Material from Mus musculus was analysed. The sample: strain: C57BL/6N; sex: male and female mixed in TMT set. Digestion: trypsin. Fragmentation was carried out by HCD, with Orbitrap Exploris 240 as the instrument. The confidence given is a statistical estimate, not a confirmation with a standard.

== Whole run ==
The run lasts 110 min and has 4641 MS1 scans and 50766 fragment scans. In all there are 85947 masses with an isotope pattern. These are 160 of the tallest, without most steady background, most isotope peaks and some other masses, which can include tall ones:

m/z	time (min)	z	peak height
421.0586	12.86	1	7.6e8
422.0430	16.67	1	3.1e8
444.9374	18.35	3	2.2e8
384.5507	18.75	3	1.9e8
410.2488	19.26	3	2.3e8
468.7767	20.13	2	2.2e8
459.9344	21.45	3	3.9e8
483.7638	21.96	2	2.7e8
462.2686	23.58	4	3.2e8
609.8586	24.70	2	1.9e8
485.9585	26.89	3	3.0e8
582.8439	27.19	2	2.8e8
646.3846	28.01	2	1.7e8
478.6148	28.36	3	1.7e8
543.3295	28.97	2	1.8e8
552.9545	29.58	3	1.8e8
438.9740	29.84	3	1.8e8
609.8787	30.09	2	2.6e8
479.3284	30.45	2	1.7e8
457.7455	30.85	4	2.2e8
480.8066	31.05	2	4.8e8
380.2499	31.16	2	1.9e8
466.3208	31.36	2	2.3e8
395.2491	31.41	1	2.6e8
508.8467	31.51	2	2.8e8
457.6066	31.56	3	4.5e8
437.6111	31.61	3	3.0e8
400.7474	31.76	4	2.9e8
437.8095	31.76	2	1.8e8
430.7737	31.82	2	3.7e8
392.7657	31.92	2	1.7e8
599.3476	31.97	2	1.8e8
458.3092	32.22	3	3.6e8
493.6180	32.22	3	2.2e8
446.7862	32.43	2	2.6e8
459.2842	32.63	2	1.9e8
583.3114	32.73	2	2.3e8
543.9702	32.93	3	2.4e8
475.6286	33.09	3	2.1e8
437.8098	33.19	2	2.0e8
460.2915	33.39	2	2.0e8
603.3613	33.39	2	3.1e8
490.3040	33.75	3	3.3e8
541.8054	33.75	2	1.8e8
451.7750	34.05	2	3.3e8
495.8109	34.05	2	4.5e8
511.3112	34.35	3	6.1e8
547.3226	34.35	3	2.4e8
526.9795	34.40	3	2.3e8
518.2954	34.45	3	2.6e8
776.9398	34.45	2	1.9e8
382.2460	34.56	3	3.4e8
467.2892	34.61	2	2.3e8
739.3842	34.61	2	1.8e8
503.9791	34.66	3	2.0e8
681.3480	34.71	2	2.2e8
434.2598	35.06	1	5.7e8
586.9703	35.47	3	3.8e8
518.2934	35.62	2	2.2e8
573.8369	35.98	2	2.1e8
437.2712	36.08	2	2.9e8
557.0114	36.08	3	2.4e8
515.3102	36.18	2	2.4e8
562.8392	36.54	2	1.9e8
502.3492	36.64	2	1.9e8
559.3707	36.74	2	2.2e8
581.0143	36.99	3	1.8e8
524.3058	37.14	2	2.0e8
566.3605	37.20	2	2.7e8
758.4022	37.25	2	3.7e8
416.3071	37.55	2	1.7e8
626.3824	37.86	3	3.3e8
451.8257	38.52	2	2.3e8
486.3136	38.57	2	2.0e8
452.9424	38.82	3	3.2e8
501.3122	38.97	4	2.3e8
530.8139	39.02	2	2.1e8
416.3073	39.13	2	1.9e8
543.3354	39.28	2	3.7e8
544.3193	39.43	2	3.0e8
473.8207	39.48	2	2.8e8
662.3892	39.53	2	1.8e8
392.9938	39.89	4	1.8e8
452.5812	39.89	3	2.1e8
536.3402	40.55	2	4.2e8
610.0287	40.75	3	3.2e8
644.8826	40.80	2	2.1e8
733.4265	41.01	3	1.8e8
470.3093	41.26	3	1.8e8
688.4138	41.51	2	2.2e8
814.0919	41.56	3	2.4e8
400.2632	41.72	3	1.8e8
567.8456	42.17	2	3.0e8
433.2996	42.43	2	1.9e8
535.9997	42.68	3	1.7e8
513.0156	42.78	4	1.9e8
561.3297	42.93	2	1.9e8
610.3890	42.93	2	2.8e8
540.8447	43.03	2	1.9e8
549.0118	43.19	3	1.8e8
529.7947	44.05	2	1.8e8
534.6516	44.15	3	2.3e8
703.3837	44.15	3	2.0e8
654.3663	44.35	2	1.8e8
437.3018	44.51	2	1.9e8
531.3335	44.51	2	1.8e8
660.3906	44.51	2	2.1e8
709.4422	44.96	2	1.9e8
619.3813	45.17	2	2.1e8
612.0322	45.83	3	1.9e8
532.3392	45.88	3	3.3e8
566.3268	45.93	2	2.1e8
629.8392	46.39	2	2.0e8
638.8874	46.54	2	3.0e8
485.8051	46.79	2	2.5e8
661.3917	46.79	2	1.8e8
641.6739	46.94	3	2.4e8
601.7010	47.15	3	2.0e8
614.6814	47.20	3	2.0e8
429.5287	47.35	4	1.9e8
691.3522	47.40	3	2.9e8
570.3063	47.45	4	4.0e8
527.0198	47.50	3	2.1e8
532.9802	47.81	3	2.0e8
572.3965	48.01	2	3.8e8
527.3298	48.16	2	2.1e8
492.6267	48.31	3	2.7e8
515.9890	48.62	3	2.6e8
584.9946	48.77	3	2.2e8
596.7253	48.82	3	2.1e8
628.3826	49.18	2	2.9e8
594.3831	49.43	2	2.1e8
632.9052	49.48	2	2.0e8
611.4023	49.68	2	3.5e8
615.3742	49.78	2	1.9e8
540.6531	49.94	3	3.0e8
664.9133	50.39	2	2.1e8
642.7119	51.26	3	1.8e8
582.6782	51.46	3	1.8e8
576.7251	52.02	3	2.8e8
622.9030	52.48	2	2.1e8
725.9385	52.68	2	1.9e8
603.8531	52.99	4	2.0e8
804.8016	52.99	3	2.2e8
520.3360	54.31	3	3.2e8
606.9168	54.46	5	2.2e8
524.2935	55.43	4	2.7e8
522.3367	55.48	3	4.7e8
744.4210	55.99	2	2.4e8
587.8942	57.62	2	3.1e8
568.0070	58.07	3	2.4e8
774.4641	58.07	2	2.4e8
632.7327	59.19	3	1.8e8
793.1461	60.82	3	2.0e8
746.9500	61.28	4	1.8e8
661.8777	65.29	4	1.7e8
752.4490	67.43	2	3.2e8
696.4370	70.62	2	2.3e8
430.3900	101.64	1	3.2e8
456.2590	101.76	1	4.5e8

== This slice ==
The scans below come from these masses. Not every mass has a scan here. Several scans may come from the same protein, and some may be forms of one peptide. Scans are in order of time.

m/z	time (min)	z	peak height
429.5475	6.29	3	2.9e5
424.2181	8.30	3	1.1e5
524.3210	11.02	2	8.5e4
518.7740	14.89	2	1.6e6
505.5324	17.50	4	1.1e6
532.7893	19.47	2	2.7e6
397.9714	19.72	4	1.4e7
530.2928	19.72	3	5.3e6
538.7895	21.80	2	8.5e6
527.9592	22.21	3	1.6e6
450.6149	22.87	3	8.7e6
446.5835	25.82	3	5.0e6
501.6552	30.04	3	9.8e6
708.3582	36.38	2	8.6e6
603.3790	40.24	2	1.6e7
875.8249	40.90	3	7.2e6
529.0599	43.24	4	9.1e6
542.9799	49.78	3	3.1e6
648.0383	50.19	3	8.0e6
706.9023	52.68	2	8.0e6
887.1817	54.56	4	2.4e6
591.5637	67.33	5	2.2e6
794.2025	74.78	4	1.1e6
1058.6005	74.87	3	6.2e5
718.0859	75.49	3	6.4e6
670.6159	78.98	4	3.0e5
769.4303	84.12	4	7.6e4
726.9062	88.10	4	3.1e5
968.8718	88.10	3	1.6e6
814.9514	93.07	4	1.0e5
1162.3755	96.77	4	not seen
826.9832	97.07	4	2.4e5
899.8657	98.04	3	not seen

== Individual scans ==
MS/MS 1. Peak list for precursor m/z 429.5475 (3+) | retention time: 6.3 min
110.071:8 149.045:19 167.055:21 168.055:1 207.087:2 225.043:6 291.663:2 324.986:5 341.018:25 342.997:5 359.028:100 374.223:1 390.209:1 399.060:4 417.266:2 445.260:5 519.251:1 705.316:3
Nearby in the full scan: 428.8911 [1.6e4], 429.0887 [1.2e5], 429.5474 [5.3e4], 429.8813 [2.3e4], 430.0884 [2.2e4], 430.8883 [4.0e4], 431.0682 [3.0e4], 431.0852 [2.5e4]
Possible sequences:
1) [TMT6plex]-SGAHGEEGSAR - probable, 90%
Source protein: Cytochrome c oxidase subunit 6A1, mitochondrial (Cox6a1, P43024)
Labelled peaks:
m/z 110.07: imm. H
m/z 445.26: b3
m/z 705.32: y7
m/z 291.66: b4^2
m/z 417.27: a3
m/z 374.22: b2
m/z 390.21: y4
m/z 519.25: y5

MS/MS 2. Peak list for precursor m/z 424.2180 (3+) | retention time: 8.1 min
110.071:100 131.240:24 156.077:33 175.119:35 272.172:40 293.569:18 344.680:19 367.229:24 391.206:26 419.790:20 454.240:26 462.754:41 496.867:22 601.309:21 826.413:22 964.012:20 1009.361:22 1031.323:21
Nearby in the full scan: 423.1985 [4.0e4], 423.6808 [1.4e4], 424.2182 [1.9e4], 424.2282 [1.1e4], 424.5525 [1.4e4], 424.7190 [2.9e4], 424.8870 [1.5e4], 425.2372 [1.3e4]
Possible sequences: no confident match

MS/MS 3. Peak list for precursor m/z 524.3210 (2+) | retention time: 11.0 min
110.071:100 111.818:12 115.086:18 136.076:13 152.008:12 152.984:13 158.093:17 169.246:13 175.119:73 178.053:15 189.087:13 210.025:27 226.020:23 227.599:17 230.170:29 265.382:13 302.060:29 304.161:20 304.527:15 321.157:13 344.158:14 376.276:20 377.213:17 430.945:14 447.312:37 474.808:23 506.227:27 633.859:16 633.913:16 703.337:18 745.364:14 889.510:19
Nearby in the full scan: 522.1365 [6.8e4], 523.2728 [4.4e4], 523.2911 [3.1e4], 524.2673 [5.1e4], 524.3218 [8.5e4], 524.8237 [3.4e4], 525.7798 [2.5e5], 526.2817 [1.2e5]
Possible sequences: no peptide assigned

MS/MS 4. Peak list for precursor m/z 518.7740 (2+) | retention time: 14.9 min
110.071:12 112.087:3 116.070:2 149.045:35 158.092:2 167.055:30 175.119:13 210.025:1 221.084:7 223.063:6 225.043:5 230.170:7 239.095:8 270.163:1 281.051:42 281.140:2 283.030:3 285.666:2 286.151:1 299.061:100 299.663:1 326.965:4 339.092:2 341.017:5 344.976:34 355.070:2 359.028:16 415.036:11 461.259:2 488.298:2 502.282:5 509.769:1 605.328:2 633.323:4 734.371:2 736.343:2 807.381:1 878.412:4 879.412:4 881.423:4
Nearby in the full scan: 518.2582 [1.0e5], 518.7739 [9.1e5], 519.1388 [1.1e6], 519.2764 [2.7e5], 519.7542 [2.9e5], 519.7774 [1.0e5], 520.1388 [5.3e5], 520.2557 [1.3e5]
Possible sequences:
1) [TMT6plex]-ASNMTQR - probable, 90%
Source protein: Lipopolysaccharide-responsive and beige-like anchor protein (Lrba, Q9ESE1)
Labelled peaks:
m/z 175.12: y1
m/z 230.17: tag ion
m/z 502.28: b3
m/z 633.32: b4
m/z 112.09: imm. R-17
m/z 158.09: y1-17
m/z 734.37: b5
m/z 605.33: a4
m/z 736.34: y6
m/z 509.77: precursor-18^2
m/z 286.15: y2-17

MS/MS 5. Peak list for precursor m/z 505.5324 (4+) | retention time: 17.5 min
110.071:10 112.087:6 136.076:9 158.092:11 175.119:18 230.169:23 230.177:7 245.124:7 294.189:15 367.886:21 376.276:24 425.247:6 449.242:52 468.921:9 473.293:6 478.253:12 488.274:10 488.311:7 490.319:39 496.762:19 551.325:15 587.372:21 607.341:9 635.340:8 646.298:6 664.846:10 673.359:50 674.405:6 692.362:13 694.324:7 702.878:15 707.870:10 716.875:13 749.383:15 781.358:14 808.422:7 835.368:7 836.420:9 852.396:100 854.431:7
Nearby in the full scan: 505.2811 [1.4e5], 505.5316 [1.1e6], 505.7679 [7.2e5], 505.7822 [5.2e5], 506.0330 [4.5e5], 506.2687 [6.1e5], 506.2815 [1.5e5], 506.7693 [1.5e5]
Possible sequences:
1) [TMT6plex]-K[TMT6plex]RNEDEDSPNK[TMT6plex] - confident, 99%
Source protein: Large ribosomal subunit protein eL31 (Rpl31, P62900)
Labelled peaks:
m/z 449.24: b7^3
m/z 673.36: b7^2
m/z 490.32: y2
m/z 376.28: y1
m/z 230.17: tag ion
m/z 367.89: b5^3
m/z 587.37: y3
m/z 294.19: y3^2
m/z 551.33: b5^2
m/z 716.88: b8^2
m/z 478.25: b8^3
m/z 707.87: b8-18^2
m/z 664.85: b7-17^2
m/z 674.41: y4
m/z 112.09: imm. R-17
m/z 473.29: y2-17

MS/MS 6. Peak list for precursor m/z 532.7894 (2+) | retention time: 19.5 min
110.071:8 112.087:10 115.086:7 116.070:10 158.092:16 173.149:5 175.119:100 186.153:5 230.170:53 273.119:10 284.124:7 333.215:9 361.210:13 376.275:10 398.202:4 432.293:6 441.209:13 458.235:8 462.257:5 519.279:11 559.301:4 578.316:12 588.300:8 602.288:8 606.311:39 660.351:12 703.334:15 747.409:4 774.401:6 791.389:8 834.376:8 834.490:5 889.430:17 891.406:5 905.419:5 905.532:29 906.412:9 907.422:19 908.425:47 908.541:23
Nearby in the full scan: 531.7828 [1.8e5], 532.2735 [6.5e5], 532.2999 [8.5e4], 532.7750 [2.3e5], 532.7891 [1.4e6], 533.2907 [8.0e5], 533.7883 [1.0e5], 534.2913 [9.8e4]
Possible sequences:
1) [TMT6plex]-GNSATMVR - confident, 98%
Source protein: Mitochondrial coenzyme A transporter SLC25A42 (Slc25a42, Q8R0Y8)
Labelled peaks:
m/z 175.12: y1
m/z 230.17: tag ion
m/z 158.09: y1-17
m/z 660.35: b5
m/z 112.09: imm. R-17
m/z 273.12: internal-NSA
m/z 791.39: b6
m/z 559.30: b4
Probably co-isolated: [TMT6plex]-MTGSPADR/2 at m/z 532.27, with y4 458.24, b2 462.26, b3 519.28, y6 602.29, b4 606.31, y7 703.33, b6 774.40, b7 889.43

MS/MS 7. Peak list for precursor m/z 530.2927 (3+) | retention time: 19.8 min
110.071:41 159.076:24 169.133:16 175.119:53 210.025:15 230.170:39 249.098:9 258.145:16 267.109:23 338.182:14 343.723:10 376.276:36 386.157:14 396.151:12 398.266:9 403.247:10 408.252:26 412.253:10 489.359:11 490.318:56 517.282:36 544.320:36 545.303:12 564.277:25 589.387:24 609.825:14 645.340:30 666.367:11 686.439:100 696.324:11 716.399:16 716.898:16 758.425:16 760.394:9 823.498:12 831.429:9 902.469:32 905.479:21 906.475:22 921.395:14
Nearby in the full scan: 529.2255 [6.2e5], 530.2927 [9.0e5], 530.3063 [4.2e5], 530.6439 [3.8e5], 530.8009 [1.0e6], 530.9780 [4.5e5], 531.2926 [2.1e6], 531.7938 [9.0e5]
Possible sequences:
1) TGVIEHEHPVNK[TMT6plex] - confident, 99%
Source protein: Disabled homolog 2 (Dab2, P98078)
Labelled peaks:
m/z 686.44: y4
m/z 490.32: y2
m/z 110.07: imm. H
m/z 230.17: tag ion
m/z 376.28: y1
m/z 159.08: b2
m/z 589.39: y3
m/z 267.11: internal-EH
m/z 258.15: b3
m/z 609.83: y8^2
m/z 823.50: y5
m/z 396.15: internal-EHE
m/z 545.30: y7^2
m/z 666.37: y9^2
m/z 412.25: y5^2
m/z 343.72: y4^2
m/z 249.10: internal-EH-18

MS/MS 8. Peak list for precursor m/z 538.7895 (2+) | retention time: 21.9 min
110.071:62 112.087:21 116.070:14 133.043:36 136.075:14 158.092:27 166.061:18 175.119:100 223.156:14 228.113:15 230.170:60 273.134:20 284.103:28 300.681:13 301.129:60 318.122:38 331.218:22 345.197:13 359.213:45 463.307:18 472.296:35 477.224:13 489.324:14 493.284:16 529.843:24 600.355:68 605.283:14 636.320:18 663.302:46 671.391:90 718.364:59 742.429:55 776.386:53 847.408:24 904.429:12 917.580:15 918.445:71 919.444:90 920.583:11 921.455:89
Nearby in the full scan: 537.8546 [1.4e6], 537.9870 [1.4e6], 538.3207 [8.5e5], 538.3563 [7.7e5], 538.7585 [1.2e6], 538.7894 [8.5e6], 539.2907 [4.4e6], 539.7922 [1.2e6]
Possible sequences:
1) [TMT6plex]-ELQAAC[Carbamidomethyl]R - confident, 99%
Source protein: Mitochondrial proton/calcium exchanger protein (Letm1, Q9Z2I0)
Labelled peaks:
m/z 175.12: y1
m/z 671.39: b4
m/z 600.36: b3
m/z 230.17: tag ion
m/z 718.36: y6
m/z 742.43: b5
m/z 359.21: b1
m/z 318.12: y2-17
m/z 133.04: imm. C(cam)
m/z 472.30: b2
m/z 158.09: y1-17
m/z 331.22: a1
m/z 112.09: imm. R-17
m/z 605.28: y5
m/z 477.22: y4

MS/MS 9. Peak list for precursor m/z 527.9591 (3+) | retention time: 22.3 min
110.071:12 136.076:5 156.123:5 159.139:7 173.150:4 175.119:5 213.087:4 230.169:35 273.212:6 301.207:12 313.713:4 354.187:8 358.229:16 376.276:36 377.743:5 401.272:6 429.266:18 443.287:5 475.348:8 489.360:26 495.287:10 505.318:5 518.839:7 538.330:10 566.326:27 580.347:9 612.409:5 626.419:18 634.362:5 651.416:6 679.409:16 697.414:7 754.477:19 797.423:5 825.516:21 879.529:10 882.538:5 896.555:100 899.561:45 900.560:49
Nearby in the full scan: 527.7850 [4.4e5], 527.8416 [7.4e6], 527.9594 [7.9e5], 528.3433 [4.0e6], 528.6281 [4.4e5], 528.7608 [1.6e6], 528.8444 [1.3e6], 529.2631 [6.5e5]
Possible sequences:
1) [TMT6plex]-QHPDPDSTVK[TMT6plex] - probable, 90%
Source protein: Lipopolysaccharide-responsive and beige-like anchor protein (Lrba, Q9ESE1)
Labelled peaks:
m/z 376.28: y1
m/z 230.17: tag ion
m/z 358.23: b1
m/z 110.07: imm. H
m/z 495.29: b2
m/z 475.35: y2
m/z 354.19: b4^2

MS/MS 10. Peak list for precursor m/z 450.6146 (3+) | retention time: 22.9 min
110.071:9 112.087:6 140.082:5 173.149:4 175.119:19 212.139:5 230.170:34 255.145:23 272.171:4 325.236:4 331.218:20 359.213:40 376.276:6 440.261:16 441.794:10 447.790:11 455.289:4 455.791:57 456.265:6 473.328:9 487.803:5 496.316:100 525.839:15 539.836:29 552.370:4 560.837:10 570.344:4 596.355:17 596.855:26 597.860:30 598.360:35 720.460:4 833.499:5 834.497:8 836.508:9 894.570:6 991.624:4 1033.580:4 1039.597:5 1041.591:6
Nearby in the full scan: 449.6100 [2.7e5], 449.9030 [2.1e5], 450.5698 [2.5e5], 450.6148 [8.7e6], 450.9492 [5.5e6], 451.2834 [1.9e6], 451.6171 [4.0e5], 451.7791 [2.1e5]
Possible sequences:
1) [TMT6plex]-EPPK[TMT6plex]PAPR - confident, 98%
Source protein: Disabled homolog 2 (Dab2, P98078)
Labelled peaks:
m/z 496.32: y7^2
m/z 455.79: b4^2
m/z 359.21: b1
m/z 230.17: tag ion
m/z 539.84: b6^2
m/z 255.15: y2-17
m/z 331.22: a1
m/z 175.12: y1
m/z 440.26: y4
m/z 447.79: y6^2
m/z 456.27: b2
m/z 112.09: imm. R-17
m/z 894.57: y6
m/z 487.80: y7-17^2
m/z 552.37: internal-PPK[TMT6plex]
m/z 720.46: internal-PPK[TMT6plex]PA
m/z 991.62: y7
m/z 272.17: y2

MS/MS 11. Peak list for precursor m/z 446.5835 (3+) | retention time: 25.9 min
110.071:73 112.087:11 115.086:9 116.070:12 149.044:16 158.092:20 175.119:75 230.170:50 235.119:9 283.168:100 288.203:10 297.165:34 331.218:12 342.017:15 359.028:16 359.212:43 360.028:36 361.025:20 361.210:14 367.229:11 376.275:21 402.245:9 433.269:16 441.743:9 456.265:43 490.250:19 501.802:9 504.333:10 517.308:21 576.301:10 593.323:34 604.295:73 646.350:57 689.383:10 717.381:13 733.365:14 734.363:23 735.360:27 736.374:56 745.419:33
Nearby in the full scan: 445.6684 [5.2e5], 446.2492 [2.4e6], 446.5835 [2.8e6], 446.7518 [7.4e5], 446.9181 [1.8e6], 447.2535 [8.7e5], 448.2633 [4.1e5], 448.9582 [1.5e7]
Possible sequences:
1) [TMT6plex]-EPHVEQITR - confident, 99%
Source protein: Peroxynitrite isomerase THAP4 (Thap4, Q6P3Z3)
Labelled peaks:
m/z 175.12: y1
m/z 110.07: imm. H
m/z 646.35: y5
m/z 230.17: tag ion
m/z 359.21: b1
m/z 456.27: b2
m/z 297.17: b3^2
m/z 593.32: b3
m/z 745.42: y6
m/z 517.31: y4
m/z 158.09: y1-17
m/z 331.22: a1
m/z 112.09: imm. R-17
m/z 235.12: internal-PH
m/z 441.74: y7^2

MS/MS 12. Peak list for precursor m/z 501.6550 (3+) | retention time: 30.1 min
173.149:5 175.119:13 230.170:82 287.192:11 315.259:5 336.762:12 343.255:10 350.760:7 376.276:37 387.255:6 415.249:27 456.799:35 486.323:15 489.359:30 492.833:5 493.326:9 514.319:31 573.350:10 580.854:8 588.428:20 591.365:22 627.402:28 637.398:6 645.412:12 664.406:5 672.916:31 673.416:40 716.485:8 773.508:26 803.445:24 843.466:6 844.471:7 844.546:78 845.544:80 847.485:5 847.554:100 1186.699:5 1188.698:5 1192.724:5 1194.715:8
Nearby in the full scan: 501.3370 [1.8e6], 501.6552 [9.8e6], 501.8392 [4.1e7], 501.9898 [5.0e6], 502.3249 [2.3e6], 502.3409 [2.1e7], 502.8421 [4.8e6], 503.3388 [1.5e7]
Possible sequences:
1) [TMT6plex]-LK[TMT6plex]PDTNK[TMT6plex] - probable, 95%
Source protein: Peroxynitrite isomerase THAP4 (Thap4, Q6P3Z3)
Labelled peaks:
m/z 230.17: tag ion
m/z 376.28: y1
m/z 456.80: b4^2
m/z 803.45: y5
m/z 591.37: y3
m/z 573.35: y3-18
m/z 343.26: b1
m/z 580.85: y6^2
m/z 350.76: b2^2
m/z 315.26: a1

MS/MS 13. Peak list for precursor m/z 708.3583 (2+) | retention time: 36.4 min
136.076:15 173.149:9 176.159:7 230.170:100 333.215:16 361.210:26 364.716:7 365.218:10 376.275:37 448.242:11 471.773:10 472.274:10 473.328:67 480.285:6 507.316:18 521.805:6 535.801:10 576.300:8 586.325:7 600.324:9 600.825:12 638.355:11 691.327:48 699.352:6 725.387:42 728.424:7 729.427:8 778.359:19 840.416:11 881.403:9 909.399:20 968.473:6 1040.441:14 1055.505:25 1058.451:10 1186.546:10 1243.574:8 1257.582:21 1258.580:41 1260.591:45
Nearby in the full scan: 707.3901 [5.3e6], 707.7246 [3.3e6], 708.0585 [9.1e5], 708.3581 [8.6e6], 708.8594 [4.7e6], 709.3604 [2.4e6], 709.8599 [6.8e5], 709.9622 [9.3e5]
Possible sequences:
1) [TMT6plex]-MSQDSMMK[TMT6plex] - confident, 99%
Source protein: Disabled homolog 2 (Dab2, P98078)
Labelled peaks:
m/z 230.17: tag ion
m/z 691.33: b4
m/z 725.39: y4
m/z 376.28: y1
m/z 361.21: b1
m/z 1055.51: y7
m/z 909.40: b6
m/z 778.36: b5
m/z 507.32: y2
m/z 333.22: a1
m/z 1040.44: b7
m/z 448.24: b2
m/z 840.42: y5
m/z 638.36: y3
m/z 881.40: a6
m/z 576.30: b3
m/z 699.35: precursor-18^2
m/z 968.47: y6

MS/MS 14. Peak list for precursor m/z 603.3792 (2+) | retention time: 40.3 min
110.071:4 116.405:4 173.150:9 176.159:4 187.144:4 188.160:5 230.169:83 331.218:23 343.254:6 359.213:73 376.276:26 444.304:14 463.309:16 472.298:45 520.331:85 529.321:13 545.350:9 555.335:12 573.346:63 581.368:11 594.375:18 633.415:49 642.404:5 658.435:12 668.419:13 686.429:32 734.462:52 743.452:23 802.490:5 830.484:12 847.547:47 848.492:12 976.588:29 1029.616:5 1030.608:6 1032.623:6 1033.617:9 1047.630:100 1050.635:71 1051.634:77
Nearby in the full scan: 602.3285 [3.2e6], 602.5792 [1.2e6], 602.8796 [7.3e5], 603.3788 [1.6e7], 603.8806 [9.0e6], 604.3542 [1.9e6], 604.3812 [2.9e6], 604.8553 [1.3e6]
Possible sequences:
1) [TMT6plex]-ELTIGSK[TMT6plex] - confident, 99%
Source protein: Protein S100-A6 (S100a6, P14069)
Labelled peaks:
m/z 520.33: y3
m/z 230.17: tag ion
m/z 359.21: b1
m/z 573.35: b3
m/z 734.46: y5
m/z 633.42: y4
m/z 847.55: y6
m/z 472.30: b2
m/z 686.43: b4
m/z 376.28: y1
m/z 331.22: a1
m/z 743.45: b5
m/z 594.38: precursor-18^2
m/z 463.31: y2
m/z 444.30: a2
m/z 668.42: b4-18
m/z 658.44: a4
m/z 830.48: b6
m/z 555.34: b3-18
m/z 545.35: a3
m/z 802.49: a6

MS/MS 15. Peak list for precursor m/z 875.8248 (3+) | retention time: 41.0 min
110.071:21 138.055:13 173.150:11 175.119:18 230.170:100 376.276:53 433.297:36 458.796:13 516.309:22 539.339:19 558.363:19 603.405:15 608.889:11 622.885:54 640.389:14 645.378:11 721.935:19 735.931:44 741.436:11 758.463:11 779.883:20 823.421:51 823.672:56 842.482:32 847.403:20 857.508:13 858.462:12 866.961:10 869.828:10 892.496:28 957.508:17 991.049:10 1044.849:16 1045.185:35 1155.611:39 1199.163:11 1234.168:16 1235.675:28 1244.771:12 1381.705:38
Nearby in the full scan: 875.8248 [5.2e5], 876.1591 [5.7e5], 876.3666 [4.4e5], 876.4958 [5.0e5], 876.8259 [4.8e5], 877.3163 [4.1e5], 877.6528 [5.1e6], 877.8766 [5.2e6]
Possible sequences:
1) [TMT6plex]-TQSVLK[TMT6plex]EPEPTDTTTYK[TMT6plex] - confident, 99%
Source protein: NADH dehydrogenase [ubiquinone] flavoprotein 3, mitochondrial (Ndufv3, Q8BK30)
Labelled peaks:
m/z 230.17: tag ion
m/z 622.89: b7^2
m/z 376.28: y1
m/z 735.93: b9^2
m/z 1155.61: y8
m/z 1381.71: y10
m/z 842.48: y5
m/z 892.50: b12^2
m/z 539.34: y2
m/z 558.36: b6^2
m/z 957.51: y6
m/z 640.39: y3
m/z 1244.77: b7
m/z 758.46: b5
m/z 741.44: y4
m/z 645.38: b4
m/z 869.83: precursor-18^3
m/z 991.05: y13^2

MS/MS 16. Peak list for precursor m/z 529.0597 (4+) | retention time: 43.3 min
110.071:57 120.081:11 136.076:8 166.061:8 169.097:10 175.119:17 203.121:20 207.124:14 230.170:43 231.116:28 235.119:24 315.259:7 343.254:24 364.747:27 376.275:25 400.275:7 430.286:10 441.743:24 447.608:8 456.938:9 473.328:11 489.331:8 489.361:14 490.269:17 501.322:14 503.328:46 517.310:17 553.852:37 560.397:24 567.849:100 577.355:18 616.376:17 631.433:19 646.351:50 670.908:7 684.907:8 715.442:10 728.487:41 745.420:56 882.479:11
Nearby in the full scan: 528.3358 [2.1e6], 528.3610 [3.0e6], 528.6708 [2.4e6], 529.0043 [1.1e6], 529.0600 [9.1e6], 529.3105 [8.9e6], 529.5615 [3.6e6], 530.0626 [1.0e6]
Relative to scan 11, the neutral mass is about 775.48 Da heavier. Recurring here: that scan's y1, y4, y5, y6 and y7^2. Shifted by that mass, divided by the ion's charge: that scan's b3^2 to 684.91 (b8^2 here).
Possible sequences:
1) [TMT6plex]-ISFAK[TMT6plex]EPHVEQITR - confident, 99%
Source protein: Peroxynitrite isomerase THAP4 (Thap4, Q6P3Z3)
Labelled peaks:
m/z 567.85: b6^2
m/z 110.07: imm. H
m/z 745.42: y6
m/z 646.35: y5
m/z 503.33: b5^2
m/z 230.17: tag ion
m/z 343.25: b1
m/z 441.74: y7^2
m/z 235.12: internal-PH
m/z 577.36: b3
m/z 490.27: y8^2
m/z 616.38: b7^2
m/z 175.12: y1
m/z 517.31: y4
m/z 207.12: internal-PH-28
m/z 120.08: imm. F
m/z 882.48: y7
m/z 430.29: b2
m/z 456.94: b8^3
m/z 684.91: b8^2
m/z 315.26: a1

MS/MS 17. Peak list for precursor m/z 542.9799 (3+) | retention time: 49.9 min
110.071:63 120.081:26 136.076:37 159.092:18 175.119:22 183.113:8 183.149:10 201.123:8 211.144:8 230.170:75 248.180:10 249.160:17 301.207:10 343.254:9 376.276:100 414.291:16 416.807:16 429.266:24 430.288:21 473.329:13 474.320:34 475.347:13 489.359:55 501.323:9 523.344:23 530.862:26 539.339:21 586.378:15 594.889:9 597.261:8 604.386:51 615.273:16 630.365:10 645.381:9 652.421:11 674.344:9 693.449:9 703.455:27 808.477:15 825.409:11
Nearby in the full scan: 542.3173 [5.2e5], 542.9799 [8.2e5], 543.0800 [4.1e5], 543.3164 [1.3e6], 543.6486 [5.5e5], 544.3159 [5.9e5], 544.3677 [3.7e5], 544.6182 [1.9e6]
Possible sequences:
1) TGQQAEPLVVDLK[TMT6plex] - confident, 99%
Source protein: Disabled homolog 2 (Dab2, P98078)
Labelled peaks:
m/z 376.28: y1
m/z 230.17: tag ion
m/z 489.36: y2
m/z 604.39: y3
m/z 703.46: y4
m/z 615.27: b6
m/z 586.38: y3-18
m/z 825.41: b8
m/z 597.26: b6-18

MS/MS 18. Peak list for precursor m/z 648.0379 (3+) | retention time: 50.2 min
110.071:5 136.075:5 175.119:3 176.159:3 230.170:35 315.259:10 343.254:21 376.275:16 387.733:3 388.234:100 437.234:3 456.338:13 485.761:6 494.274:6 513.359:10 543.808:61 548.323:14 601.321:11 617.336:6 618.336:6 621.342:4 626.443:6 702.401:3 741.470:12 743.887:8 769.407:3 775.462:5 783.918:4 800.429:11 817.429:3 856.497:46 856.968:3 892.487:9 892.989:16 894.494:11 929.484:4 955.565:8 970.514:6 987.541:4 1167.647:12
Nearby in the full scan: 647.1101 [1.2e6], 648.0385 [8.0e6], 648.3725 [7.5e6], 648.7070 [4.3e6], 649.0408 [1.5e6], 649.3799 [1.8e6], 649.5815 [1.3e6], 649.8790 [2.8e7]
Possible sequences:
1) [TMT6plex]-LIGIDDVPDARGDK[TMT6plex] - confident, 99%
Source protein: Disabled homolog 2 (Dab2, P98078)
Labelled peaks:
m/z 388.23: y5^2
m/z 543.81: y8^2
m/z 856.50: b6
m/z 230.17: tag ion
m/z 343.25: b1
m/z 376.28: y1
m/z 548.32: y3
m/z 456.34: b2
m/z 741.47: b5
m/z 1167.65: b9
m/z 601.32: y9^2
m/z 800.43: y13^2
m/z 513.36: b3
m/z 315.26: a1
m/z 743.89: y12^2
m/z 955.57: b7
m/z 485.76: y7-17^2
m/z 494.27: y7^2
m/z 970.51: y7-17
m/z 626.44: b4
m/z 775.46: y5
m/z 987.54: y7
m/z 783.92: b13^2
m/z 437.23: y6-17^2

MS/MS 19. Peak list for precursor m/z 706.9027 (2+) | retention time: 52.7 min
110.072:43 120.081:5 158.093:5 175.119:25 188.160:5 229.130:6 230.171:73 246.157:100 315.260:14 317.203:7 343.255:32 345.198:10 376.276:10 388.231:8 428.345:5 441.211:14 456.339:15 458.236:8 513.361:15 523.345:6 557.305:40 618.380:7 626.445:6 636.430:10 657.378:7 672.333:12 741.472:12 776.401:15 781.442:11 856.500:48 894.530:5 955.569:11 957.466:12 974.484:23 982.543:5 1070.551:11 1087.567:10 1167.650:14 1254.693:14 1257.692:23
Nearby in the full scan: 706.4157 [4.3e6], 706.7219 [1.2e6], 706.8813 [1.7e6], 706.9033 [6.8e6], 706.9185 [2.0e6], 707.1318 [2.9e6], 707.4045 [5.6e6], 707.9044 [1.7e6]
Compared with scan 18, the neutral mass is about 529.30 Da lighter. Shared peaks include that scan's b1, b2, b3, b4, b5, b6, b7 and b9. Shifted by that mass: scan 18's y5 to 246.16 (y2 here), y7 to 458.24 (y4 here).
Possible sequences:
1) [TMT6plex]-LIGIDDVPDAR - confident, 99%
Source protein: Disabled homolog 2 (Dab2, P98078)
Labelled peaks:
m/z 246.16: y2
m/z 230.17: tag ion
m/z 856.50: b6
m/z 557.31: y5
m/z 343.26: b1
m/z 175.12: y1
m/z 513.36: b3
m/z 456.34: b2
m/z 441.21: y4-17
m/z 315.26: a1
m/z 1167.65: b9
m/z 957.47: y9
m/z 741.47: b5
m/z 672.33: y6
m/z 1070.55: y10
m/z 955.57: b7
m/z 458.24: y4
m/z 626.45: b4
m/z 229.13: y2-17
m/z 158.09: y1-17
m/z 428.35: a2

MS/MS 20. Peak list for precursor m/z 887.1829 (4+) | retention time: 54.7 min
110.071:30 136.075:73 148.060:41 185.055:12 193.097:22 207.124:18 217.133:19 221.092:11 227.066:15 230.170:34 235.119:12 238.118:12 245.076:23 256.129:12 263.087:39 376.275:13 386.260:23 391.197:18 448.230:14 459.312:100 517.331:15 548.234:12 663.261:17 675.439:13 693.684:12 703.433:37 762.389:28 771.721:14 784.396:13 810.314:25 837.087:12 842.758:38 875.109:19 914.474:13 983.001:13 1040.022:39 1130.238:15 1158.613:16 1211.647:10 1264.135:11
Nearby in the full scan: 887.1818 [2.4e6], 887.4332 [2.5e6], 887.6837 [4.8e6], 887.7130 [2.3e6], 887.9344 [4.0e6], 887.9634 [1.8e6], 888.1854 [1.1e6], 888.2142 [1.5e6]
Possible sequences:
1) TK[TMT6plex]PFPWGDGNHTLFHNPHVNPLPTGYEDE - probable, 90%
Source protein: Cytochrome c oxidase subunit 6A1, mitochondrial (Cox6a1, P43024)
Labelled peaks:
m/z 459.31: b2
m/z 136.08: imm. Y
m/z 148.06: y1
m/z 263.09: y2
m/z 1040.02: b16^2
m/z 842.76: b20^3
m/z 703.43: b4
m/z 230.17: tag ion
m/z 110.07: imm. H
m/z 810.31: y7
m/z 245.08: y2-18
m/z 193.10: internal-GY-28
m/z 875.11: b21^3
m/z 207.12: internal-PH-28
m/z 663.26: internal-PTGYED
m/z 1158.61: b8
m/z 448.23: internal-NPHV
m/z 771.72: b18^3
m/z 983.00: b15^2
m/z 675.44: a4
m/z 784.40: b12^2
m/z 914.47: b14^2
m/z 256.13: internal-PTG
m/z 548.23: internal-PTGYE
m/z 238.12: internal-PTG-18
m/z 235.12: internal-PH
m/z 693.68: b16^3
m/z 221.09: internal-GY

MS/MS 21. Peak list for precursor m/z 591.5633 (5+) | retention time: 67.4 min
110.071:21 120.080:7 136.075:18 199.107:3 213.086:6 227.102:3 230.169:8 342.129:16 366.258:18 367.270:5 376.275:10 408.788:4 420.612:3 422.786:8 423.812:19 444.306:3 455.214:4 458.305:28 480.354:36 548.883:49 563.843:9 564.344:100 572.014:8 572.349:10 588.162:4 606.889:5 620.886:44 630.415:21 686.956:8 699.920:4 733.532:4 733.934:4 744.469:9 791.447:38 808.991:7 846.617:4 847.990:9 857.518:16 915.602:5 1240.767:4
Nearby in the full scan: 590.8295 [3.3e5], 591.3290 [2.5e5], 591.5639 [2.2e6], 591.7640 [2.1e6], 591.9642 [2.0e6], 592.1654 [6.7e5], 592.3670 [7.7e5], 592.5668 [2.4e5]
Possible sequences:
1) [TMT6plex]-SK[TMT6plex]GLAPDLPEDLYHLIK[TMT6plex]K[TMT6plex] - confident, 99%
Source protein: Small ribosomal subunit protein uS15 (Rps13, P62301)
Labelled peaks:
m/z 564.34: b7^2
m/z 548.88: y5^2
m/z 620.89: b8^2
m/z 791.45: b11^2
m/z 480.35: y4^2
m/z 458.31: b5^2
m/z 110.07: imm. H
m/z 630.42: y6^2
m/z 423.81: y3^2
m/z 366.26: y5^3
m/z 136.08: imm. Y
m/z 342.13: internal-PED
m/z 857.52: y10^2
m/z 376.28: y1
m/z 572.35: y10^3 isotope
m/z 744.47: y8^2
m/z 847.99: b12^2
m/z 572.01: y10^3
m/z 686.96: y7^2
m/z 422.79: b4^2
m/z 230.17: tag ion
m/z 808.99: y9^2
m/z 213.09: internal-PD
m/z 367.27: y2^2
m/z 915.60: b5
m/z 846.62: y3
m/z 733.53: y2
m/z 733.93: b10^2
m/z 588.16: precursor-17^5
m/z 455.21: internal-DLPE
m/z 1240.77: b8
m/z 199.11: internal-PE-28
m/z 227.10: internal-PE
m/z 420.61: y6^3

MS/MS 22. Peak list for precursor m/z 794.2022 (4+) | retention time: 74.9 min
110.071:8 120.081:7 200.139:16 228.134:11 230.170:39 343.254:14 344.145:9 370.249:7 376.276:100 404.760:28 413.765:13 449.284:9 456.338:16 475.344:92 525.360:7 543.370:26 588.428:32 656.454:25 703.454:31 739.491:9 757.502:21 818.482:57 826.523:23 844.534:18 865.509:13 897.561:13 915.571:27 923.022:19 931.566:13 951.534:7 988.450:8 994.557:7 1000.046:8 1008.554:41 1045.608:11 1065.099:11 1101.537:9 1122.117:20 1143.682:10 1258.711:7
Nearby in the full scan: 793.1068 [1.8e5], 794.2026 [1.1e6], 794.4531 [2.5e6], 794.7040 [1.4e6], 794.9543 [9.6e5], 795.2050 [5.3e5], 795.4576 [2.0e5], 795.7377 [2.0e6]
Possible sequences:
1) [TMT6plex]-LISLTSALDDNK[TMT6plex]DGNINIDDLVK[TMT6plex] - confident, 99%
Source protein: Mitochondrial proton/calcium exchanger protein (Letm1, Q9Z2I0)
Labelled peaks:
m/z 376.28: y1
m/z 475.34: y2
m/z 818.48: y5
m/z 1008.55: b15^2
m/z 230.17: tag ion
m/z 588.43: y3
m/z 703.45: y4
m/z 915.57: b7
m/z 543.37: b3
m/z 656.45: b4
m/z 826.52: b6-18
m/z 757.50: b5
m/z 1122.12: b17^2
m/z 923.02: b13^2
m/z 844.53: b6
m/z 200.14: internal-NI-28
m/z 456.34: b2
m/z 343.25: b1
m/z 931.57: y6
m/z 865.51: b12^2
m/z 897.56: b7-18
m/z 1065.10: b16^2
m/z 1045.61: y7
m/z 228.13: internal-NI
m/z 1143.68: b9
m/z 739.49: b5-18
m/z 344.15: internal-LDD
m/z 1000.05: b15-17^2
m/z 951.53: b14^2
m/z 1258.71: b10
m/z 525.36: b3-18

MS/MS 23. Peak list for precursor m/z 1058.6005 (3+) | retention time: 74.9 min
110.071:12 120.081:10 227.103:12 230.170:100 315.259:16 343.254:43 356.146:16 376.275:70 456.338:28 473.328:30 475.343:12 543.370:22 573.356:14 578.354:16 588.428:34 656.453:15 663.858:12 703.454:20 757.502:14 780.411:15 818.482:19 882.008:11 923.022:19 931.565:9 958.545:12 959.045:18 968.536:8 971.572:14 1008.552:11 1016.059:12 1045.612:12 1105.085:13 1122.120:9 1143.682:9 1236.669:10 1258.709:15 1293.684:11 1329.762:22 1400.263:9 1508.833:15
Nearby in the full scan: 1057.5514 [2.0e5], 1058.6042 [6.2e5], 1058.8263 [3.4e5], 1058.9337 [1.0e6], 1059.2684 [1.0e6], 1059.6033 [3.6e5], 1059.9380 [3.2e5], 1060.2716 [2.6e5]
Same neutral mass as scan 22, in a different charge state and at about the same time. Shared peaks include scan 22's b17^2, y1, y2, y3, y4, y5, y6 and y7.
Possible sequences:
1) [TMT6plex]-LISLTSALDDNK[TMT6plex]DGNINIDDLVK[TMT6plex] - confident, 99%
Source protein: Mitochondrial proton/calcium exchanger protein (Letm1, Q9Z2I0)
Labelled peaks:
m/z 230.17: tag ion
m/z 376.28: y1
m/z 343.25: b1
m/z 588.43: y3
m/z 456.34: b2
m/z 1329.76: y10
m/z 543.37: b3
m/z 703.45: y4
m/z 923.02: b13^2
m/z 818.48: y5
m/z 959.05: y13^2 isotope
m/z 315.26: a1
m/z 1258.71: b10
m/z 656.45: b4
m/z 757.50: b5
m/z 1016.06: y14^2
m/z 475.34: y2
m/z 958.55: y13^2
m/z 1045.61: y7
m/z 1293.68: b20^2
m/z 1008.55: b15^2
m/z 1143.68: b9
m/z 931.57: y6
m/z 1122.12: b17^2

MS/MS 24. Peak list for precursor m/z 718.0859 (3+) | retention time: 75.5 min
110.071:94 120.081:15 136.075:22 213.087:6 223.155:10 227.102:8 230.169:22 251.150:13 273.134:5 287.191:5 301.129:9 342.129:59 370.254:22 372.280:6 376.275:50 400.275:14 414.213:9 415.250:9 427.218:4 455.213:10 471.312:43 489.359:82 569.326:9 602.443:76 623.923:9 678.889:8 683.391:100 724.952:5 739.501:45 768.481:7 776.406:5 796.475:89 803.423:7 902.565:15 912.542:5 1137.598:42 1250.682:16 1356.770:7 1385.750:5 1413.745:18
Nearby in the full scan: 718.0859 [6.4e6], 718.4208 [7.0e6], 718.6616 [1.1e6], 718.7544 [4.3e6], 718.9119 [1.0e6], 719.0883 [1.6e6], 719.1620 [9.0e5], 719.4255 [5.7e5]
Possible sequences:
1) [TMT6plex]-GLAPDLPEDLYHLIK[TMT6plex] - confident, 99%
Source protein: Small ribosomal subunit protein uS15 (Rps13, P62301)
Labelled peaks:
m/z 683.39: b5
m/z 110.07: imm. H
m/z 796.48: b6
m/z 489.36: y2
m/z 602.44: y3
m/z 342.13: internal-PED
m/z 376.28: y1
m/z 739.50: y4
m/z 471.31: b3
m/z 1137.60: b9
m/z 136.08: imm. Y
m/z 230.17: tag ion
m/z 370.25: y4^2
m/z 1413.75: b11
m/z 1250.68: b10
m/z 902.57: y5
m/z 400.28: b2
m/z 251.15: internal-HL
m/z 223.16: internal-HL-28
m/z 455.21: internal-DLPE
m/z 301.13: internal-YH
m/z 414.21: internal-LYH
m/z 227.10: internal-PE
m/z 678.89: y9^2
m/z 768.48: a6
m/z 1356.77: y9
m/z 372.28: a2
m/z 213.09: internal-PD
m/z 287.19: b1
m/z 1385.75: a11
m/z 273.13: internal-YH-28

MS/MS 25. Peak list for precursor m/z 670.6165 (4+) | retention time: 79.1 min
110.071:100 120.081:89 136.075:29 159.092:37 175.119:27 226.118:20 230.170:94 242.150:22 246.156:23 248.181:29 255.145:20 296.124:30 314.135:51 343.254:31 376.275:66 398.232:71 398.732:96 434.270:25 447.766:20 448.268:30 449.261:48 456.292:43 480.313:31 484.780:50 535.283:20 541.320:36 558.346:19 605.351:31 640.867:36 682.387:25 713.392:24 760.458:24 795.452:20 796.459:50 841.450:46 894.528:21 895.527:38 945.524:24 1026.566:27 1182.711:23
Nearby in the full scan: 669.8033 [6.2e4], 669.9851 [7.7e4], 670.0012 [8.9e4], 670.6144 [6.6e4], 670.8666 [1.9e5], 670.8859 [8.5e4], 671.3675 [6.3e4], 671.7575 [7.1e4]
Possible sequences:
1) [TMT6plex]-LGNVFHAIQATEQSIQAADLAPR - confident, 99%
Source protein: Peroxisomal membrane protein 11A (Pex11a, Q9Z211)
Labelled peaks:
m/z 110.07: imm. H
m/z 230.17: tag ion
m/z 120.08: imm. F
m/z 484.78: b7^2
m/z 449.26: b6^2
m/z 841.45: y8
m/z 456.29: y4
m/z 541.32: b8^2
m/z 640.87: b10^2
m/z 605.35: b9^2
m/z 343.25: b1
m/z 175.12: y1
m/z 682.39: b11-18^2
m/z 713.39: y7
m/z 760.46: b5
m/z 242.15: internal-IQ
m/z 255.15: y2-17

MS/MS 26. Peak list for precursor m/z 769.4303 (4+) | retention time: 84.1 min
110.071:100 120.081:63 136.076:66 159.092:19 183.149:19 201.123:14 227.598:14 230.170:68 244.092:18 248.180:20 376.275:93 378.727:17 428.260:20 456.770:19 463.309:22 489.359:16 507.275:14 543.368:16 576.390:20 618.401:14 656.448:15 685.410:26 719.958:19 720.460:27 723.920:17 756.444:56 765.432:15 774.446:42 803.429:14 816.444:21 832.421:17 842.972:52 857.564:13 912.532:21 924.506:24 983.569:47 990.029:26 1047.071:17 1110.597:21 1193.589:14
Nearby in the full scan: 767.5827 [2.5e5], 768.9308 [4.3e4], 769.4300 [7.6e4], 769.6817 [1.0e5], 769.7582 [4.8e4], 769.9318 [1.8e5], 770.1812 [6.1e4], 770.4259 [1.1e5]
Possible sequences:
1) [TMT6plex]-VLNEAVGALMYHTITLTREDLEK[TMT6plex] - confident, 98%
Source protein: C-terminal-binding protein 1 (Ctbp1, O88712)
Labelled peaks:
m/z 110.07: imm. H
m/z 376.28: y1
m/z 230.17: tag ion
m/z 136.08: imm. Y
m/z 756.44: b5
m/z 842.97: y12^2
m/z 983.57: b8
m/z 774.45: y11^2
m/z 990.03: y14^2
m/z 685.41: b4
m/z 924.51: y13^2
m/z 912.53: b7
m/z 1110.60: y17^2
m/z 244.09: internal-NE
m/z 723.92: y10^2
m/z 765.43: y11-18^2
m/z 618.40: y3

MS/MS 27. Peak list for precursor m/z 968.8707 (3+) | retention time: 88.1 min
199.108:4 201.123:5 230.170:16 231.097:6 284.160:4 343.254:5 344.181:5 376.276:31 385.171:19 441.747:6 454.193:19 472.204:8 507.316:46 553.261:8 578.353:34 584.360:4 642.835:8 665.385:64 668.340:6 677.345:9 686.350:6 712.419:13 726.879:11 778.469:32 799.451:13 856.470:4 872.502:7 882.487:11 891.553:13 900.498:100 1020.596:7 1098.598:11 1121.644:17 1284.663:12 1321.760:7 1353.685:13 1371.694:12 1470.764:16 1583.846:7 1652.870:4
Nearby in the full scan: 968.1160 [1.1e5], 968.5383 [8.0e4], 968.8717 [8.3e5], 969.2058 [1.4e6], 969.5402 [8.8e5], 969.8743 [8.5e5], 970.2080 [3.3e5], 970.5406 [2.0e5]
Possible sequences:
1) [TMT6plex]-LGPSQSTPTGESVISITELISAMK[TMT6plex] - confident, 99%
Source protein: Mitochondrial proton/calcium exchanger protein (Letm1, Q9Z2I0)
Labelled peaks:
m/z 900.50: b7
m/z 665.39: y4
m/z 507.32: y2
m/z 578.35: y3
m/z 778.47: y5
m/z 376.28: y1
m/z 385.17: internal-PTGE
m/z 1121.64: y8
m/z 230.17: tag ion
m/z 1470.76: b13
m/z 712.42: b5
m/z 1353.69: b12-18
m/z 891.55: y6
m/z 799.45: b6
m/z 1371.69: b12
m/z 1284.66: b11
m/z 1098.60: b9
m/z 882.49: b7-18
m/z 472.20: internal-PTGES
m/z 1583.85: b14
m/z 872.50: a7
m/z 1020.60: y7
m/z 1321.76: y10
m/z 231.10: internal-TE
m/z 344.18: internal-ITE
m/z 201.12: internal-IS
m/z 343.25: b1
m/z 199.11: internal-TP
m/z 1652.87: b15-18
m/z 584.36: b4

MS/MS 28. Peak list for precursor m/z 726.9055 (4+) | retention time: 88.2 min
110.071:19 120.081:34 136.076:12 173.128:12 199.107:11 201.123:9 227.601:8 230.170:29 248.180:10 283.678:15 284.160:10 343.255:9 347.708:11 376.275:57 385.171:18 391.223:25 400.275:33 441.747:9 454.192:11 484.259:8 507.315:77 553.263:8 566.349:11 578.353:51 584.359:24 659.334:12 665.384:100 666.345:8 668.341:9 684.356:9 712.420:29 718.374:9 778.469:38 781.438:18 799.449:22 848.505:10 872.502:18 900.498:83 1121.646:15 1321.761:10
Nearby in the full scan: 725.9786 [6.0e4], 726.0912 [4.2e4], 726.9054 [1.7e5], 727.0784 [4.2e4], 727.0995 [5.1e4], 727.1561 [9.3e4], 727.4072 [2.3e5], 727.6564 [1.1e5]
Same neutral mass as scan 27, at another charge and at about the same time. Shared peaks include that scan's b7, y1, y2, y3, y4, y5, y8 and y10.
Possible sequences:
1) [TMT6plex]-LGPSQSTPTGESVISITELISAMK[TMT6plex] - confident, 99%
Source protein: Mitochondrial proton/calcium exchanger protein (Letm1, Q9Z2I0)
Labelled peaks:
m/z 665.38: y4
m/z 900.50: b7
m/z 507.32: y2
m/z 376.28: y1
m/z 578.35: y3
m/z 778.47: y5
m/z 400.28: b2
m/z 230.17: tag ion
m/z 712.42: b5
m/z 584.36: b4
m/z 799.45: b6
m/z 872.50: a7
m/z 385.17: internal-PTGE
m/z 781.44: b6-18
m/z 1121.65: y8
m/z 173.13: internal-IS-28
m/z 566.35: b4-18
m/z 199.11: internal-TP
m/z 1321.76: y10
m/z 201.12: internal-IS
m/z 343.26: b1

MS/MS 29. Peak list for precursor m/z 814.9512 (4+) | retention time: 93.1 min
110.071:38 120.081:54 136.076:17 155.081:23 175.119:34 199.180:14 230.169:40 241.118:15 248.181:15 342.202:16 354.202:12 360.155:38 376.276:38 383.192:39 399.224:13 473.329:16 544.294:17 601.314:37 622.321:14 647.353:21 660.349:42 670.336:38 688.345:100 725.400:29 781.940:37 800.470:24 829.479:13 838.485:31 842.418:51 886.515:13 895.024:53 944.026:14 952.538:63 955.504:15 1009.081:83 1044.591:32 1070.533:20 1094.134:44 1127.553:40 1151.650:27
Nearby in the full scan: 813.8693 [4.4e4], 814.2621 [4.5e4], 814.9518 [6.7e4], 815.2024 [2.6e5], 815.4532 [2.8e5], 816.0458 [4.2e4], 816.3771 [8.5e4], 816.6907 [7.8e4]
Possible sequences:
1) [TMT6plex]-GEAGGSPGLDGLLDLLLGVHQELSSAPLRR - confident, 99%
Source protein: Serine/threonine-protein kinase MRCK gamma (Cdc42bpg, Q80UW5)
Labelled peaks:
m/z 688.35: b6
m/z 1009.08: y18^2
m/z 952.54: y17^2
m/z 895.02: y16^2
m/z 842.42: b8
m/z 1094.13: y20^2
m/z 660.35: a6
m/z 230.17: tag ion
m/z 1127.55: b11
m/z 383.19: internal-PGLD
m/z 670.34: b6-18
m/z 110.07: imm. H
m/z 781.94: y14^2
m/z 601.31: b5
m/z 175.12: y1
m/z 838.49: y15^2
m/z 725.40: y13^2
m/z 1151.65: y21^2
m/z 155.08: internal-PG
m/z 647.35: y11^2
m/z 1070.53: b10
m/z 544.29: b4
m/z 342.20: internal-LLD
m/z 955.50: b9
m/z 944.03: y17-17^2
m/z 886.52: y16-17^2
m/z 829.48: y15-18^2
m/z 399.22: internal-LDGL

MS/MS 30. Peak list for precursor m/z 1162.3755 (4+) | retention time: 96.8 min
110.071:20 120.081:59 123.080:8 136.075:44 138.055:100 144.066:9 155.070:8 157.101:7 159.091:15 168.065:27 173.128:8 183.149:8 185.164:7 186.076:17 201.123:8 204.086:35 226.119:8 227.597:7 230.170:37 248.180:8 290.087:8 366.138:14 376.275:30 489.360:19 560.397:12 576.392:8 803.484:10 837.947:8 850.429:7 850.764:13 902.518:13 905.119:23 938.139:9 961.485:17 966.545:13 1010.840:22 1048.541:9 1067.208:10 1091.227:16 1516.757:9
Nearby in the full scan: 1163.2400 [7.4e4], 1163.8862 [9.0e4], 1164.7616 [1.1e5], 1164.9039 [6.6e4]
Possible sequences:
1) [TMT6plex]-LMDDLDRNK[TMT6plex]DQEVNFQEYVAFLGALALIYNEALK[TMT6plex] - probable, 90%
Source protein: Protein S100-A6 (S100a6, P14069)
Labelled peaks:
m/z 120.08: imm. F
m/z 136.08: imm. Y
m/z 230.17: tag ion
m/z 376.28: y1
m/z 489.36: y2
m/z 961.49: b20^3
m/z 966.55: y6
m/z 850.76: b17^3 isotope
m/z 560.40: y3
m/z 803.48: y5
m/z 1067.21: b23^3
m/z 837.95: b10^2
m/z 850.43: b17^3

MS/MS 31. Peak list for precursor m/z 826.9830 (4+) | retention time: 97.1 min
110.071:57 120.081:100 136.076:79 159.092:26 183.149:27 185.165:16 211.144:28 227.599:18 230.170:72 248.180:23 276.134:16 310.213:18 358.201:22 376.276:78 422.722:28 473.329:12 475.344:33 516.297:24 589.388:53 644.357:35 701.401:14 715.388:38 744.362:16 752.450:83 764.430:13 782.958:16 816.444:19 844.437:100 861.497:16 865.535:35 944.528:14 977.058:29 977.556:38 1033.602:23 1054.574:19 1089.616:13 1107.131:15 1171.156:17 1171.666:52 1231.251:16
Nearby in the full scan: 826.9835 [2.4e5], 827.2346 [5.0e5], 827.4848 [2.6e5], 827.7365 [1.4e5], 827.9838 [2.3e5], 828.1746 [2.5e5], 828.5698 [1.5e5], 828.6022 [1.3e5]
Possible sequences:
1) [TMT6plex]-TGQQAEPLVVDLK[TMT6plex]DLFQVIYNVK[TMT6plex] - confident, 99%
Source protein: Disabled homolog 2 (Dab2, P98078)
Labelled peaks:
m/z 844.44: b6
m/z 120.08: imm. F
m/z 752.45: y4
m/z 136.08: imm. Y
m/z 376.28: y1
m/z 230.17: tag ion
m/z 589.39: y3
m/z 977.56: b14^2 isotope
m/z 715.39: b5
m/z 644.36: b4
m/z 865.54: y5
m/z 475.34: y2
m/z 977.06: b14^2
m/z 211.14: internal-PL
m/z 183.15: internal-PL-28
m/z 516.30: b3
m/z 1033.60: b15^2
m/z 1054.57: b8
m/z 816.44: a6
m/z 310.21: internal-PLV
m/z 1171.16: b17^2
m/z 276.13: internal-FQ
m/z 1231.25: y17^2
m/z 1107.13: b16^2
m/z 701.40: internal-DLK[TMT6plex]D

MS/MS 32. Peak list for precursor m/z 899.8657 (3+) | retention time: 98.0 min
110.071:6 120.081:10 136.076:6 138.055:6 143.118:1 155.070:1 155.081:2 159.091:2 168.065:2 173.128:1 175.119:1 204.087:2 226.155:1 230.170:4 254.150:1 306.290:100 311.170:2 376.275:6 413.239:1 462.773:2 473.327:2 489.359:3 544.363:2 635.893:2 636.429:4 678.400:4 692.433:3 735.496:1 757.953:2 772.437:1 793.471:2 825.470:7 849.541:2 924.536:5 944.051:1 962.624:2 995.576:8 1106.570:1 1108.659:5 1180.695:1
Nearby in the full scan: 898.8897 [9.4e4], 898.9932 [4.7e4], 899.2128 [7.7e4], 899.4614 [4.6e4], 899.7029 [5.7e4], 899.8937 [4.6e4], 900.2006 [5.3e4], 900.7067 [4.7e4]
Possible sequences:
1) [TMT6plex]-ALTYFVALPGVGVSMLNVFLK[TMT6plex] - confident, 99%
Source protein: Cytochrome c oxidase subunit 6A1, mitochondrial (Cox6a1, P43024)
Labelled peaks:
m/z 120.08: imm. F
m/z 995.58: b7
m/z 825.47: b5
m/z 136.08: imm. Y
m/z 376.28: y1
m/z 1108.66: b8
m/z 924.54: b6
m/z 636.43: y3
m/z 678.40: b4
m/z 230.17: tag ion
m/z 489.36: y2
m/z 849.54: y5
m/z 962.62: y6
m/z 311.17: internal-PGVG
m/z 1180.70: y8
m/z 254.15: internal-PGV
m/z 735.50: y4

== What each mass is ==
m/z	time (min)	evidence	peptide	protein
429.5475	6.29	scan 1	[TMT6plex]-SGAHGEEGSAR	Cox6a1
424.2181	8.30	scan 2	unknown	-
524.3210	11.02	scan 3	unknown	-
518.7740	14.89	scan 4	[TMT6plex]-ASNMTQR	Lrba
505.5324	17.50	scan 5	[TMT6plex]-K[TMT6plex]RNEDEDSPNK[TMT6plex]	Rpl31
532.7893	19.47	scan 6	[TMT6plex]-GNSATMVR	Slc25a42
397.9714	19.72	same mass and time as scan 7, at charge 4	TGVIEHEHPVNK[TMT6plex]	Dab2
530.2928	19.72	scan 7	TGVIEHEHPVNK[TMT6plex]	Dab2
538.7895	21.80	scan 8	[TMT6plex]-ELQAAC[Carbamidomethyl]R	Letm1
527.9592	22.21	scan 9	[TMT6plex]-QHPDPDSTVK[TMT6plex]	Lrba
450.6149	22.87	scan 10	[TMT6plex]-EPPK[TMT6plex]PAPR	Dab2
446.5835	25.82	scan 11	[TMT6plex]-EPHVEQITR	Thap4
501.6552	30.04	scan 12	[TMT6plex]-LK[TMT6plex]PDTNK[TMT6plex]	Thap4
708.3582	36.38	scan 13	[TMT6plex]-MSQDSMMK[TMT6plex]	Dab2
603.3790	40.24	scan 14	[TMT6plex]-ELTIGSK[TMT6plex]	S100a6
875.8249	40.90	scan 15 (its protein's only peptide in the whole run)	[TMT6plex]-TQSVLK[TMT6plex]EPEPTDTTTYK[TMT6plex]	Ndufv3 (rests on one peptide)
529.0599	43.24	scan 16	[TMT6plex]-ISFAK[TMT6plex]EPHVEQITR	Thap4
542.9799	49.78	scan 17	TGQQAEPLVVDLK[TMT6plex]	Dab2
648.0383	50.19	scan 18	[TMT6plex]-LIGIDDVPDARGDK[TMT6plex]	Dab2
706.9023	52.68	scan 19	[TMT6plex]-LIGIDDVPDAR	Dab2
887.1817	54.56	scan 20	TK[TMT6plex]PFPWGDGNHTLFHNPHVNPLPTGYEDE	Cox6a1
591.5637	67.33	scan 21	[TMT6plex]-SK[TMT6plex]GLAPDLPEDLYHLIK[TMT6plex]K[TMT6plex]	Rps13
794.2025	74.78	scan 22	[TMT6plex]-LISLTSALDDNK[TMT6plex]DGNINIDDLVK[TMT6plex]	Letm1
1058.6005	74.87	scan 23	[TMT6plex]-LISLTSALDDNK[TMT6plex]DGNINIDDLVK[TMT6plex]	Letm1
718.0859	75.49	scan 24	[TMT6plex]-GLAPDLPEDLYHLIK[TMT6plex]	Rps13
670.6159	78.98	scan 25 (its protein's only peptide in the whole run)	[TMT6plex]-LGNVFHAIQATEQSIQAADLAPR	Pex11a (rests on one peptide)
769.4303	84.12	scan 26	[TMT6plex]-VLNEAVGALMYHTITLTREDLEK[TMT6plex]	Ctbp1
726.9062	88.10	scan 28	[TMT6plex]-LGPSQSTPTGESVISITELISAMK[TMT6plex]	Letm1
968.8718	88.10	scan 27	[TMT6plex]-LGPSQSTPTGESVISITELISAMK[TMT6plex]	Letm1
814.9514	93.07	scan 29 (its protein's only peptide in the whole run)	[TMT6plex]-GEAGGSPGLDGLLDLLLGVHQELSSAPLRR	Cdc42bpg (rests on one peptide)
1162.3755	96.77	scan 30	[TMT6plex]-LMDDLDRNK[TMT6plex]DQEVNFQEYVAFLGALALIYNEALK[TMT6plex]	S100a6
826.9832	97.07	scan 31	[TMT6plex]-TGQQAEPLVVDLK[TMT6plex]DLFQVIYNVK[TMT6plex]	Dab2
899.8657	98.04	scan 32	[TMT6plex]-ALTYFVALPGVGVSMLNVFLK[TMT6plex]	Cox6a1

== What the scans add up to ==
- Scans 1, 20 and 32: 3 peptides of Cytochrome c oxidase subunit 6A1, mitochondrial (Cox6a1, P43024). These scans cover residues 28-38, 42-62 and 83-111 of its 111 residues.
- Scans 4 and 9: 2 peptides of Lipopolysaccharide-responsive and beige-like anchor protein (Lrba, Q9ESE1). These scans cover residues 803-812 and 2201-2207 of its 2856 residues.
- Scans 7, 10, 13, 17, 18, 19 and 31: 7 peptides of Disabled homolog 2 (Dab2, P98078). These scans cover residues 54-75, 109-120, 151-173 and 711-718 of its 766 residues.
- Scans 8, 22, 23, 27 and 28: 3 peptides of Mitochondrial proton/calcium exchanger protein (Letm1, Q9Z2I0). These scans cover residues 373-379, 634-657 and 667-689 of its 738 residues.
- Scans 11, 12 and 16: 3 peptides of Peroxynitrite isomerase THAP4 (Thap4, Q6P3Z3). These scans cover residues 480-486 and 520-533 of its 569 residues.
- Scans 14 and 30: 2 peptides of Protein S100-A6 (S100a6, P14069). These scans cover residues 41-47 and 56-89 of its 89 residues.
- Scans 21 and 24: 2 peptides of Small ribosomal subunit protein uS15 (Rps13, P62301). These scans cover residues 77-94 of its 151 residues.